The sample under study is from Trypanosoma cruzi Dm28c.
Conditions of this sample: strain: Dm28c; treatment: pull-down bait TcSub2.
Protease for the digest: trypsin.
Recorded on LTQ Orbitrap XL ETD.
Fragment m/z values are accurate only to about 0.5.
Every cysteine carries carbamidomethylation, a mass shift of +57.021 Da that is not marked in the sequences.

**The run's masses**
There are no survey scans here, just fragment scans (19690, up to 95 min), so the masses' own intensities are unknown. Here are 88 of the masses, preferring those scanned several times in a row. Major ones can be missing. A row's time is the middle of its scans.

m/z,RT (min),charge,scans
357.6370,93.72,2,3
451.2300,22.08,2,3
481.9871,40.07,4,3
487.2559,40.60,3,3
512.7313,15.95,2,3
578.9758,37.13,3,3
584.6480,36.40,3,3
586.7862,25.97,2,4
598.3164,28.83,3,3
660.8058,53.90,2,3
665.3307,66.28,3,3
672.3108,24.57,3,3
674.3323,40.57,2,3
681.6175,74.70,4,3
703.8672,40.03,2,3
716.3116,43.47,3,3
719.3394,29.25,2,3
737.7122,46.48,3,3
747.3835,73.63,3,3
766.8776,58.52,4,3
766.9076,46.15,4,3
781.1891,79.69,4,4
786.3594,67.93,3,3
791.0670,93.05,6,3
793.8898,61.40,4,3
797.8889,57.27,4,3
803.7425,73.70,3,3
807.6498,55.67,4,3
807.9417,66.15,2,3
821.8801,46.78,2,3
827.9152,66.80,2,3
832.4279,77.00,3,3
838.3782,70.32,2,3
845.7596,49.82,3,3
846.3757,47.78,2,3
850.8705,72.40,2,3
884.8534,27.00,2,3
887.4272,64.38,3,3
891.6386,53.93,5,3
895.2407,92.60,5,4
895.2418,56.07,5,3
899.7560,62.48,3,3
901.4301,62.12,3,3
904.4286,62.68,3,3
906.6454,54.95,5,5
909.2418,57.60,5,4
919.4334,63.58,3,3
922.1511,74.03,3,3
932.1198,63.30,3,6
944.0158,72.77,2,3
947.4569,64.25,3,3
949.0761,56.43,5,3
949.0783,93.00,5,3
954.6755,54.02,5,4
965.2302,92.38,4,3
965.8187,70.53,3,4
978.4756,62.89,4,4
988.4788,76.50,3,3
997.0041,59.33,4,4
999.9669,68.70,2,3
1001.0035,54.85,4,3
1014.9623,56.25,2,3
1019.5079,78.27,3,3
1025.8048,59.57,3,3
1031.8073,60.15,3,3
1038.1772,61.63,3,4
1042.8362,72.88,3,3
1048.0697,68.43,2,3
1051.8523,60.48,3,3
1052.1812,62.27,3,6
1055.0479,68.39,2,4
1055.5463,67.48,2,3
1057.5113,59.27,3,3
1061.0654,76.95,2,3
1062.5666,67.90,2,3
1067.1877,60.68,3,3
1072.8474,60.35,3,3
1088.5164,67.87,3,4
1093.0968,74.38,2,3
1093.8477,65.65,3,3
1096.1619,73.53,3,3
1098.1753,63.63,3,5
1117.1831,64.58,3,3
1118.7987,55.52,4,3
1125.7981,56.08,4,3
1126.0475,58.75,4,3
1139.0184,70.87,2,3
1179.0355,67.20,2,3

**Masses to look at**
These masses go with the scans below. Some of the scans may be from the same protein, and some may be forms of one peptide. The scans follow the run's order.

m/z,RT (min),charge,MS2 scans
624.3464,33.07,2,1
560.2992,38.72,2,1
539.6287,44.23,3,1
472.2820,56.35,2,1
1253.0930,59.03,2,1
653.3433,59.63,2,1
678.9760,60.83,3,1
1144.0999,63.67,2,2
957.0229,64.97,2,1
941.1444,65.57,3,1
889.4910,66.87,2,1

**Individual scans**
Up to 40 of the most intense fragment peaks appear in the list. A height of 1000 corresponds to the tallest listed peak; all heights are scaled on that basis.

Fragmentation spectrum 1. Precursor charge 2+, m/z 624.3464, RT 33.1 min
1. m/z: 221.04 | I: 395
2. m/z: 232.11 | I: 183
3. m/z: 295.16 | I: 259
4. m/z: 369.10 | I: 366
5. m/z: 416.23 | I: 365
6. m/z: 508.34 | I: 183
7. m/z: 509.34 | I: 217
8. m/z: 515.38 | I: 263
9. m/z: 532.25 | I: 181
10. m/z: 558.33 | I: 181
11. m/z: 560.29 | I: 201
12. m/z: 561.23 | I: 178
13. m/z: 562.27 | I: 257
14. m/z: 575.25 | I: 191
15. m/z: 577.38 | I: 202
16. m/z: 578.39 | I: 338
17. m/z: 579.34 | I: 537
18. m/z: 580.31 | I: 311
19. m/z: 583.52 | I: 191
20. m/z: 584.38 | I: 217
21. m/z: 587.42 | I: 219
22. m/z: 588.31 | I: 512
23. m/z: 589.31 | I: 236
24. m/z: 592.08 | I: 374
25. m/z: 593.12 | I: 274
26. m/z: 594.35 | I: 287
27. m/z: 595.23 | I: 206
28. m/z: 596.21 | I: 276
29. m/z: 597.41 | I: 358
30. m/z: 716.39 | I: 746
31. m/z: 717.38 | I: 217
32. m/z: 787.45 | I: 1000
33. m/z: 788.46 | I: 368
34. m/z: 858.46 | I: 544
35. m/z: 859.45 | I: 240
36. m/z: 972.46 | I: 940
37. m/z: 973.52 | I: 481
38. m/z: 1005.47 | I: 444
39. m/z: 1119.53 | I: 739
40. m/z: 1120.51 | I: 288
Assignments:
| m/z | ion |
|---|---|
| 416.23 | y3 |
| 515.38 | y4 |
| 716.39 | y6 |
| 787.45 | y7 |
| 858.46 | y8 |
| 972.46 | y9 |
| 1119.53 | y10 |
| 560.29 | y10++ |
| 532.25 | b5 |
| 584.38 | y5-H2O |
| 717.38 | y6 13C |
| 788.46 | y7 13C |
| 859.45 | y8 13C |
| 973.52 | y9 13C |
| 1120.51 | y10 13C |
Likeliest peptide: KFNAANSVQLR 0.99

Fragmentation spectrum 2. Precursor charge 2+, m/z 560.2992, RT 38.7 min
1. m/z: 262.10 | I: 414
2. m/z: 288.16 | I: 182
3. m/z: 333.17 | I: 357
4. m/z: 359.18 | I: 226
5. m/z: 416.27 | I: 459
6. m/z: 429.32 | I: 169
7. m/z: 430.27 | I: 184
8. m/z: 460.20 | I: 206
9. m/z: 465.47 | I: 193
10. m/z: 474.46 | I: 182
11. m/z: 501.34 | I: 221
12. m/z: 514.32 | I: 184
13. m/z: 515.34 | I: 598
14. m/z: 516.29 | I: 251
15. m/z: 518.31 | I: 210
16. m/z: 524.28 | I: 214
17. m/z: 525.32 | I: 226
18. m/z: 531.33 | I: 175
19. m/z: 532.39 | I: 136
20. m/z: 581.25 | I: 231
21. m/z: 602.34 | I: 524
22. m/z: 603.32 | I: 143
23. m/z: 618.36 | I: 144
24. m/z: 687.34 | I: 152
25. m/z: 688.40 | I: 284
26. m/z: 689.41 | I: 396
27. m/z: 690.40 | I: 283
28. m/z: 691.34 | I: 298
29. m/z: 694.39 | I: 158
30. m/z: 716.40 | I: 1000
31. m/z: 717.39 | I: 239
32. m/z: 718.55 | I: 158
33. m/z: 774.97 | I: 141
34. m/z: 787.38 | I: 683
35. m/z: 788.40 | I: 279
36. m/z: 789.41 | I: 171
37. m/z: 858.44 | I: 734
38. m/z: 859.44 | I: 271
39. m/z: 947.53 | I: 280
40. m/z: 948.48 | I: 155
Compared with scan 1, this peptide measures about 128.09 Da lighter. Shared peaks include that scan's y3, y4, y6, y7 and y8.
Assignments:
| m/z | ion |
|---|---|
| 288.16 | y2 |
| 416.27 | y3 |
| 515.34 | y4 |
| 602.34 | y5 |
| 716.40 | y6 |
| 787.38 | y7 |
| 858.44 | y8 |
| 262.10 | b2 |
| 333.17 | b3 |
| 518.31 | b5 |
| 687.34 | b7-NH3 |
| 516.29 | y4 13C |
| 603.32 | y5 13C |
| 717.39 | y6 13C |
| 788.40 | y7 13C |
| 859.44 | y8 13C |
Likeliest peptide: FNAANSVQLR 0.99

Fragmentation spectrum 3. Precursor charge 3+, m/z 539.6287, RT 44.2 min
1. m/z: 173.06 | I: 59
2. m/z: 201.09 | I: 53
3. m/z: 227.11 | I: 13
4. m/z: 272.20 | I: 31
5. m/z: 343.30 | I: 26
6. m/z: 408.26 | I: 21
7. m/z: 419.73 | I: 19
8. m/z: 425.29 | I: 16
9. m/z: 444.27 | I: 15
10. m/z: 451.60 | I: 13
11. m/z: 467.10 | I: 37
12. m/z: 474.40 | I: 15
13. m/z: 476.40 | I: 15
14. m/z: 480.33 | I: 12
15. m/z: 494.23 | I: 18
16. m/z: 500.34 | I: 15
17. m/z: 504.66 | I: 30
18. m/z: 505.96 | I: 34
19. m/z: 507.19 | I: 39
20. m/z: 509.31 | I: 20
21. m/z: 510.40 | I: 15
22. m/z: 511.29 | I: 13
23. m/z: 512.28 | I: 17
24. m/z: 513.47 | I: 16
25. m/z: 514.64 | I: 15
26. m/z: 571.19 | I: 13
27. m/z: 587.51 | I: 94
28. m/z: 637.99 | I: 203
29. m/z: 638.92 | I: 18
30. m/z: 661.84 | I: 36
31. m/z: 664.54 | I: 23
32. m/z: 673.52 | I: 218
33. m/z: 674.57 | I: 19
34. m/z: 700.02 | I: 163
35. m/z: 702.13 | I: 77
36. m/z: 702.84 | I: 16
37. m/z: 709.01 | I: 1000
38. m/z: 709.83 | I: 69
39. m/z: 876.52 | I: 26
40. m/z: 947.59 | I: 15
Assignments:
| m/z | ion |
|---|---|
| 637.99 | y12++ |
| 673.52 | y13++ |
| 709.01 | y14++ |
| 201.09 | b2 |
| 272.20 | b3 |
| 343.30 | b4 |
| 664.54 | y13-H2O++ |
| 700.02 | y14-H2O++ |
| 173.06 | a2 |
| 587.51 | y11++ or b13++ |
Likeliest peptide: SLAATVGQAASSELRR 0.90

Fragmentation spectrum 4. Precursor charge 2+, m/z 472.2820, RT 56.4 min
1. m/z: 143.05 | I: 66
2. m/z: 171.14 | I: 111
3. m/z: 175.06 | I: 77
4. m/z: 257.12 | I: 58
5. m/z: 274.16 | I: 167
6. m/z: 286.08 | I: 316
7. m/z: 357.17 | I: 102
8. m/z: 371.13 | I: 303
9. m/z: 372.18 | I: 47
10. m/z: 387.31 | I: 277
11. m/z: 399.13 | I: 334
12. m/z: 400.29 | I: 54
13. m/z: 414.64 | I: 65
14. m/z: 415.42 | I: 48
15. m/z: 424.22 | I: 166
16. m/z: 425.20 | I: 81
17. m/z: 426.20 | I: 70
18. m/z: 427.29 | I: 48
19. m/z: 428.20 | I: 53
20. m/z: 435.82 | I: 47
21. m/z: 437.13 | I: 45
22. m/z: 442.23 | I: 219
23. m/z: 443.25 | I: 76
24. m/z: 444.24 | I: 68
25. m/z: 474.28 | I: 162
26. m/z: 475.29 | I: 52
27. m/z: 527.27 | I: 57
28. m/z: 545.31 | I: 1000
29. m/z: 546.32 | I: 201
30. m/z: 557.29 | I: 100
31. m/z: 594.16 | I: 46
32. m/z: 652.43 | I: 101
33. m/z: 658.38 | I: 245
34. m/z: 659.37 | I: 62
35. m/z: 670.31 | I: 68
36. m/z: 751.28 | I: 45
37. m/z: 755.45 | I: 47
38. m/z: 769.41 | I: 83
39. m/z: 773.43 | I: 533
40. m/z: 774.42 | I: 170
Assignments:
| m/z | ion |
|---|---|
| 175.06 | y1 |
| 274.16 | y2 |
| 474.28 | y4 |
| 545.31 | y5 |
| 658.38 | y6 |
| 773.43 | y7 |
| 171.14 | b2 |
| 286.08 | b3 |
| 399.13 | b4 |
| 557.29 | b6 |
| 670.31 | b7 |
| 769.41 | b8 |
| 257.12 | y2-NH3 |
| 527.27 | y5-H2O |
| 755.45 | y7-H2O |
| 652.43 | b7-H2O |
| 143.05 | a2 |
| 442.23 | a5 |
| 387.31 | y3 or y7++ |
| 400.29 | b4 13C |
| 475.29 | y4 13C |
| 546.32 | y5 13C |
| 659.37 | y6 13C |
| 774.42 | y7 13C |
Likeliest peptide: GLDLASIVR 0.99

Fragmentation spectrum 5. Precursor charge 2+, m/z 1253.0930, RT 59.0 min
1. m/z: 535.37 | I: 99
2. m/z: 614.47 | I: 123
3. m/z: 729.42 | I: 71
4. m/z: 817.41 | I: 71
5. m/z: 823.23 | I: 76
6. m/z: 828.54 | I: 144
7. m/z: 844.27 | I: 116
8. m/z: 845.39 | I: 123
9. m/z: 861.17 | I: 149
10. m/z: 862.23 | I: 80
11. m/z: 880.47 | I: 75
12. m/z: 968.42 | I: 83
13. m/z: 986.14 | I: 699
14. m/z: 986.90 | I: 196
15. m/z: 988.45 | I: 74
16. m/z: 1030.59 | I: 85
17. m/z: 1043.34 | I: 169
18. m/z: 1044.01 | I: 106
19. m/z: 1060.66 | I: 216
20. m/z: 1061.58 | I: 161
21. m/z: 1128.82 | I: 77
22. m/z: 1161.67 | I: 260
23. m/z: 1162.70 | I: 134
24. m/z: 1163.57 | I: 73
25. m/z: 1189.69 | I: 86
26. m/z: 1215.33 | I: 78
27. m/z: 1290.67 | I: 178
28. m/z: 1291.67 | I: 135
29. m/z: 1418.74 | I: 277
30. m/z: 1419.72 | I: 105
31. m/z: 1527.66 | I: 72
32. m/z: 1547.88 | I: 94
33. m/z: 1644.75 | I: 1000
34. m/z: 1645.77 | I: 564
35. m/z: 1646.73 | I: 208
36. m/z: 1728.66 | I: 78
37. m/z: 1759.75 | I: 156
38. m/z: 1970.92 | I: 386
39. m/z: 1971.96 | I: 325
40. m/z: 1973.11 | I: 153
Assignments:
| m/z | ion |
|---|---|
| 614.47 | y6 |
| 828.54 | y8 |
| 1060.66 | y10 |
| 1161.67 | y11 |
| 1290.67 | y12 |
| 1418.74 | y14 |
| 1547.88 | y15 |
| 1644.75 | y16 |
| 823.23 | y16++ |
| 880.47 | y17++ |
| 1970.92 | y19 |
| 986.14 | y19++ |
| 1043.34 | y20++ |
| 535.37 | b5 |
| 861.17 | b8 |
| 1215.33 | b12 |
| 844.27 | b8-NH3 |
| 1759.75 | y17 or b17-NH3 |
| 862.23 | b8 13C |
| 1061.58 | y10 13C |
| 1162.70 | y11 13C |
| 1291.67 | y12 13C |
| 1419.72 | y14 13C |
| 1645.77 | y16 13C |
| 1971.96 | y19 13C |
Likeliest peptide: SYGINPNDPEGAETTMVDVSALPK 0.99

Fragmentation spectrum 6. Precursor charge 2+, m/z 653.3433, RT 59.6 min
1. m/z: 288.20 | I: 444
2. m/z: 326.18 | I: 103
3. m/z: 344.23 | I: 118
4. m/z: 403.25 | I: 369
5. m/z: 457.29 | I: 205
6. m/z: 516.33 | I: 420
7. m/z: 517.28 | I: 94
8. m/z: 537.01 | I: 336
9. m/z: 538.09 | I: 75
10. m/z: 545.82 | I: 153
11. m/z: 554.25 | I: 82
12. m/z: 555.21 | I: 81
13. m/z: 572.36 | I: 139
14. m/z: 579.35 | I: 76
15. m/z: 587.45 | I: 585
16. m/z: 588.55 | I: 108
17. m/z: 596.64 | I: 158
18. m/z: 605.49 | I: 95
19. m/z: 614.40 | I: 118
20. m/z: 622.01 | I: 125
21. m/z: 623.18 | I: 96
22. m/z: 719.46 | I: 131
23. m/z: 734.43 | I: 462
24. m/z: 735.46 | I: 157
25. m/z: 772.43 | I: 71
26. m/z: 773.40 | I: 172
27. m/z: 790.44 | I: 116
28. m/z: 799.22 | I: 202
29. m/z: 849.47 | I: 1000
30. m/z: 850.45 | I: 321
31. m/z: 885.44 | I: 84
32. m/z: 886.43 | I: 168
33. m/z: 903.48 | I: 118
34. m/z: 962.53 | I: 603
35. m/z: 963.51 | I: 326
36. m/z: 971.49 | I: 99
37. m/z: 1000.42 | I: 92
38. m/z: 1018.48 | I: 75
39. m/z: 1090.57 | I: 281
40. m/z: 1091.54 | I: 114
Assignments:
| m/z | ion |
|---|---|
| 288.20 | y2 |
| 403.25 | y3 |
| 516.33 | y4 |
| 587.45 | y5 |
| 734.43 | y6 |
| 849.47 | y7 |
| 962.53 | y8 |
| 1090.57 | y9 |
| 545.82 | y9++ |
| 596.64 | y10++ |
| 344.23 | b3 |
| 457.29 | b4 |
| 572.36 | b5 |
| 719.46 | b6 |
| 790.44 | b7 |
| 903.48 | b8 |
| 1018.48 | b9 |
| 537.01 | y9-H2O++ |
| 326.18 | b3-H2O |
| 554.25 | b5-H2O |
| 772.43 | b7-H2O |
| 773.40 | b7-NH3 |
| 885.44 | b8-H2O |
| 886.43 | b8-NH3 |
| 1000.42 | b9-H2O |
| 517.28 | y4 13C |
| 588.55 | y5 13C |
| 735.46 | y6 13C |
| 850.45 | y7 13C |
| 963.51 | y8 13C |
| 1091.54 | y9 13C |
Likeliest peptide: NTQLDFALDLR 0.99

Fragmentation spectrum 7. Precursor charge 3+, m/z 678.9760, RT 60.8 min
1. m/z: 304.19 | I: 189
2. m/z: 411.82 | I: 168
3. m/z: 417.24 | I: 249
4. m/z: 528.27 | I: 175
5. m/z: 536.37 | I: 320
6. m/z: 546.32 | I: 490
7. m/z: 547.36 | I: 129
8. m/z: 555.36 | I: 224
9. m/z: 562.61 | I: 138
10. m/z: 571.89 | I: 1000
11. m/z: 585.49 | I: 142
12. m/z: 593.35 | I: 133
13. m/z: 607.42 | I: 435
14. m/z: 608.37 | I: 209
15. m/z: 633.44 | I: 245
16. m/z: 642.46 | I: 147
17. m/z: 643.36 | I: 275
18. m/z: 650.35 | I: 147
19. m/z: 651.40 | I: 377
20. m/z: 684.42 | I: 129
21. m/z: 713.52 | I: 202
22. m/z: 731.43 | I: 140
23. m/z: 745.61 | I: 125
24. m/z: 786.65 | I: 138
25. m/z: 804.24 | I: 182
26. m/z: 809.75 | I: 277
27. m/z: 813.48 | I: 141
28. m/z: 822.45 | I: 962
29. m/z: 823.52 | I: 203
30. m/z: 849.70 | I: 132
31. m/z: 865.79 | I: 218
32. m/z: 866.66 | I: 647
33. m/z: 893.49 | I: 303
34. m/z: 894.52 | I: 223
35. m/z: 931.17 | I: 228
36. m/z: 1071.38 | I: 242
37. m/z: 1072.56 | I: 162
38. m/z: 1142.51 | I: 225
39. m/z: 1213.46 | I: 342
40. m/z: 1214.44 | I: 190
Assignments:
| m/z | ion |
|---|---|
| 304.19 | y2 |
| 417.24 | y3 |
| 546.32 | y4 |
| 822.45 | y6 |
| 411.82 | y6++ |
| 893.49 | y7 |
| 555.36 | b5 |
| 684.42 | b6 |
| 813.48 | b7 |
| 1071.38 | b9 |
| 536.37 | b9++ |
| 1142.51 | b10 |
| 571.89 | b10++ |
| 1213.46 | b11 |
| 607.42 | b11++ |
| 745.61 | b13++ |
| 809.75 | b14++ |
| 866.66 | b15++ |
| 931.17 | b16++ |
| 528.27 | y4-H2O |
| 823.52 | y6 13C |
| 894.52 | y7 13C |
| 1072.56 | b9 13C |
| 1214.44 | b11 13C |
Likeliest peptide: TPQDIEEEEAAFEELER 0.99

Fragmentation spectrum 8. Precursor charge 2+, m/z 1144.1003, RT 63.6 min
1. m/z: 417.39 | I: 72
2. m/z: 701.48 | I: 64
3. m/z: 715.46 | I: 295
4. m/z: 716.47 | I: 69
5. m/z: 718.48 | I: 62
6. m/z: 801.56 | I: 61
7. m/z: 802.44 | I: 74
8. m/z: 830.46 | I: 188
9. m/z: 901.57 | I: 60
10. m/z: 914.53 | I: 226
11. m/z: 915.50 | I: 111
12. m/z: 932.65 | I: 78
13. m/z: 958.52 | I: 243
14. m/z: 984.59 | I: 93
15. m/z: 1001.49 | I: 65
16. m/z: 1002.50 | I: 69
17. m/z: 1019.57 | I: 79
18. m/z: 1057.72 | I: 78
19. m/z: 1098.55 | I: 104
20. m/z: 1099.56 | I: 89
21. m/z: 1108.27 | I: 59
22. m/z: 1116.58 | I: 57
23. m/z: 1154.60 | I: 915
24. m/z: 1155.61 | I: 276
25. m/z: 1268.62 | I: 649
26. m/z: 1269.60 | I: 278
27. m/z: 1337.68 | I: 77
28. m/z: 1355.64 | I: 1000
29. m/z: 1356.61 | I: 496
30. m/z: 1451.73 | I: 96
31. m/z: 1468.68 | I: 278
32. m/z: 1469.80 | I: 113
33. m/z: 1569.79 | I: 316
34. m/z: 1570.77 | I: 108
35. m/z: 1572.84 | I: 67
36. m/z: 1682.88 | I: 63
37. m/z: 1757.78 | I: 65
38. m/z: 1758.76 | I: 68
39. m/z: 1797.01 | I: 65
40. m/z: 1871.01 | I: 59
Assignments:
| m/z | ion |
|---|---|
| 417.39 | y3 |
| 715.46 | y6 |
| 830.46 | y7 |
| 958.52 | y8 |
| 1057.72 | y9 |
| 1154.60 | y10 |
| 1268.62 | y11 |
| 1355.64 | y12 |
| 1468.68 | y13 |
| 1569.79 | y14 |
| 1682.88 | y15 |
| 1797.01 | y16 |
| 718.48 | b6 |
| 932.65 | b8 |
| 1019.57 | b9 |
| 1572.84 | b14 |
| 1757.78 | b16 |
| 1871.01 | b17 |
| 1337.68 | y12-H2O |
| 1451.73 | y13-NH3 |
| 701.48 | b6-NH3 |
| 801.56 | b7-H2O |
| 802.44 | b7-NH3 |
| 914.53 | b8-H2O |
| 1001.49 | b9-H2O |
| 1002.50 | b9-NH3 |
| 1116.58 | b10-NH3 |
| 716.47 | y6 13C |
| 1155.61 | y10 13C |
| 1269.60 | y11 13C |
| 1356.61 | y12 13C |
| 1469.80 | y13 13C |
| 1570.77 | y14 13C |
| 1758.76 | b16 13C |
Likeliest peptide: FITENLTLSNPVQDNALLER 0.99

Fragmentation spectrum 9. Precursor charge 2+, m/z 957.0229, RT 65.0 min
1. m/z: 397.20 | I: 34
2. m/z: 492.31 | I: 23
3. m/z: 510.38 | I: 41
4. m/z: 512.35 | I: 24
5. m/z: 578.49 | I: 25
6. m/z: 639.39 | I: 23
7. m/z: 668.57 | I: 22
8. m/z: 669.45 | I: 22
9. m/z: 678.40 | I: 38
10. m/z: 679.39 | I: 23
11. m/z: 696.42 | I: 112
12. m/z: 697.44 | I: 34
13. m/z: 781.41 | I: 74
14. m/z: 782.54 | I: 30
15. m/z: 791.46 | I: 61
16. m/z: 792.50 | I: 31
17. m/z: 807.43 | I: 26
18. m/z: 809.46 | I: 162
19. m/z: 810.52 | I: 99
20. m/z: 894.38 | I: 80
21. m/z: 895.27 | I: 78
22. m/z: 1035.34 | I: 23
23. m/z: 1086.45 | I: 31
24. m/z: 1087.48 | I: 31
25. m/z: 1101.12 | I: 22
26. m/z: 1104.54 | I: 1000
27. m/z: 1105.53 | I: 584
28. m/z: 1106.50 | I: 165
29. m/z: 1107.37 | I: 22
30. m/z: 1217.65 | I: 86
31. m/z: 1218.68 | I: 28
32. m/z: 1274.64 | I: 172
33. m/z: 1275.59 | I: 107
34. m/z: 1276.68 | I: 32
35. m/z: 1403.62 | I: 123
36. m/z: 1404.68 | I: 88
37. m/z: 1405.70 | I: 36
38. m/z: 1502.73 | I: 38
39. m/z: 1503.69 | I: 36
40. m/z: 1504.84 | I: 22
Assignments:
| m/z | ion |
|---|---|
| 807.43 | y8 |
| 894.38 | y9 |
| 1104.54 | y11 |
| 1217.65 | y12 |
| 1274.64 | y13 |
| 1403.62 | y14 |
| 1502.73 | y15 |
| 510.38 | b5 |
| 639.39 | b6 |
| 696.42 | b7 |
| 809.46 | b8 |
| 1086.45 | y11-H2O |
| 1087.48 | y11-NH3 |
| 492.31 | b5-H2O |
| 678.40 | b7-H2O |
| 791.46 | b8-H2O |
| 781.41 | a8 |
| 697.44 | b7 13C |
| 792.50 | b8-H2O 13C |
| 810.52 | b8 13C |
| 1105.53 | y11 13C |
| 1218.68 | y12 13C |
| 1275.59 | y13 13C |
| 1404.68 | y14 13C |
| 1503.69 | y15 13C |
Likeliest peptide: LPSLVEGIPLSSSAASAWK 0.90

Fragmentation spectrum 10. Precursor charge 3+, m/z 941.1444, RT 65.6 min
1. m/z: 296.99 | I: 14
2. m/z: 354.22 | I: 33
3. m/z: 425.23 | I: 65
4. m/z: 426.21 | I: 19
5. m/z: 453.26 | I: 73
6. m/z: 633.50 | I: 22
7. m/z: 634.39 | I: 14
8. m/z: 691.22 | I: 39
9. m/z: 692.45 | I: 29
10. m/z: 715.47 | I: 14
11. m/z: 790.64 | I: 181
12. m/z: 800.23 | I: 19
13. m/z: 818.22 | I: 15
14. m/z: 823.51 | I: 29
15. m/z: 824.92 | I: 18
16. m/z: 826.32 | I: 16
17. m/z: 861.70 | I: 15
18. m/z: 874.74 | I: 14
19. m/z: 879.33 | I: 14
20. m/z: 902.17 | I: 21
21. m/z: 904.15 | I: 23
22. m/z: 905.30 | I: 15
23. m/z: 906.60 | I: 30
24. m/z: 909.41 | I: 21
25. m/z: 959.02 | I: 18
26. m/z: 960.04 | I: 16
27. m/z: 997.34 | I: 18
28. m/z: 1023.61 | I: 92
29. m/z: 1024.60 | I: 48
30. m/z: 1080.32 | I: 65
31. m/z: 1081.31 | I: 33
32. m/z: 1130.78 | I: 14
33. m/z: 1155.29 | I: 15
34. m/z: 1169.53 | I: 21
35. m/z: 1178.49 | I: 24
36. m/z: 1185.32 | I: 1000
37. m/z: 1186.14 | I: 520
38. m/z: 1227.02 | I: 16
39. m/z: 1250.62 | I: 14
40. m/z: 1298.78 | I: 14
Assignments:
| m/z | ion |
|---|---|
| 691.22 | y12++ |
| 1023.61 | y18++ |
| 1080.32 | y19++ |
| 1185.32 | y21++ |
| 790.64 | y21+++ |
| 823.51 | y22+++ |
| 354.22 | b4 |
| 453.26 | b5 |
| 425.23 | a5 |
Likeliest peptide: [Gln->pyro-Glu]-QQGGVPLLECSAAFNPIDAQKEPQLK 0.90

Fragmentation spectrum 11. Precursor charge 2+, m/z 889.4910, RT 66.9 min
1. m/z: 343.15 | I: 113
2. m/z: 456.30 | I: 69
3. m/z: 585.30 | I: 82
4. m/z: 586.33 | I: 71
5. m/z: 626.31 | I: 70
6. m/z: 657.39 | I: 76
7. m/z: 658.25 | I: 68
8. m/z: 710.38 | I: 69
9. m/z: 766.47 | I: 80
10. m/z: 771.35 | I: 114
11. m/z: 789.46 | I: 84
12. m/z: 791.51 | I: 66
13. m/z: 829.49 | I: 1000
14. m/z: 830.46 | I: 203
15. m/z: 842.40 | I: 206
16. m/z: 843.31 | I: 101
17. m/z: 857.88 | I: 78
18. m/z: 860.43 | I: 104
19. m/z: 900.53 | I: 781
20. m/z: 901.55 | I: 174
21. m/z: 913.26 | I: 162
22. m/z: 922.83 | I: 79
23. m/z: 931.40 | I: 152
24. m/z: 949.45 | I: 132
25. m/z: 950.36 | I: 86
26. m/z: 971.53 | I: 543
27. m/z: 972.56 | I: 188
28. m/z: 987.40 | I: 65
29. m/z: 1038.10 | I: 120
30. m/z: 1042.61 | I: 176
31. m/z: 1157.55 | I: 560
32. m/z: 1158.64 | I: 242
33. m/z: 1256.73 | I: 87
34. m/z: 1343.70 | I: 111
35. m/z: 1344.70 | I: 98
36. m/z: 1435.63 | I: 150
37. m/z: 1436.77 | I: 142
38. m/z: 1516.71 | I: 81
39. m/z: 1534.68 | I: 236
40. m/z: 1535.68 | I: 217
Assignments:
| m/z | ion |
|---|---|
| 343.15 | y3 |
| 456.30 | y4 |
| 829.49 | y7 |
| 900.53 | y8 |
| 971.53 | y9 |
| 1042.61 | y10 |
| 1157.55 | y11 |
| 1256.73 | y12 |
| 1343.70 | y13 |
| 949.45 | b10 |
| 1435.63 | b14 |
| 1534.68 | b15 |
| 789.46 | b8-H2O |
| 860.43 | b9-H2O |
| 931.40 | b10-H2O |
| 1516.71 | b15-H2O |
| 830.46 | y7 13C |
| 901.55 | y8 13C |
| 950.36 | b10 13C |
| 972.56 | y9 13C |
| 1158.64 | y11 13C |
| 1344.70 | y13 13C |
| 1436.77 | b14 13C |
| 1535.68 | b15 13C |
Likeliest peptide: SFSISVDAAAPYIIVPK 0.99

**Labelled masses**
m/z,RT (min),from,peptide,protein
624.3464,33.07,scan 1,KFNAANSVQLR,"N-terminal region of Chorein, a TM vesicle-mediated sorter family protein (A0A2V2XI44)"
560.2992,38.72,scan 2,FNAANSVQLR,"N-terminal region of Chorein, a TM vesicle-mediated sorter family protein (A0A2V2XI44)"
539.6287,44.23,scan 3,SLAATVGQAASSELRR,"N-terminal region of Chorein, a TM vesicle-mediated sorter family protein (A0A2V2XI44)"
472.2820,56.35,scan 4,GLDLASIVR,"N-terminal region of Chorein, a TM vesicle-mediated sorter family protein (A0A2V2XI44)"
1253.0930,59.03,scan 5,SYGINPNDPEGAETTMVDVSALPK,"N-terminal region of Chorein, a TM vesicle-mediated sorter family protein (A0A2V2XI44)"
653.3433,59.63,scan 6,NTQLDFALDLR,"N-terminal region of Chorein, a TM vesicle-mediated sorter family protein (A0A2V2XI44)"
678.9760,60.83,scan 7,TPQDIEEEEAAFEELER,"N-terminal region of Chorein, a TM vesicle-mediated sorter family protein (A0A2V2XI44)"
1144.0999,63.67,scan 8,FITENLTLSNPVQDNALLER,"N-terminal region of Chorein, a TM vesicle-mediated sorter family protein (A0A2V2XI44)"
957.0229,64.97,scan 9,LPSLVEGIPLSSSAASAWK,"N-terminal region of Chorein, a TM vesicle-mediated sorter family protein (A0A2V2XI44)"
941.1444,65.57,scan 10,[Gln->pyro-Glu]-QQGGVPLLECSAAFNPIDAQKEPQLK,"N-terminal region of Chorein, a TM vesicle-mediated sorter family protein (A0A2V2XI44)"
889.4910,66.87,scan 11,SFSISVDAAAPYIIVPK,"N-terminal region of Chorein, a TM vesicle-mediated sorter family protein (A0A2V2XI44)"

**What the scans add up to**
- Scans 1, 2, 3, 4, 5, 6, 7, 8, 9, 10 and 11: 11 peptides of N-terminal region of Chorein, a TM vesicle-mediated sorter family protein (C3747_6g529, A0A2V2XI44). These scans cover residues 538-578, 617-666, 688-724, 749-757, 761-776 and 783-799 of its 4888 residues.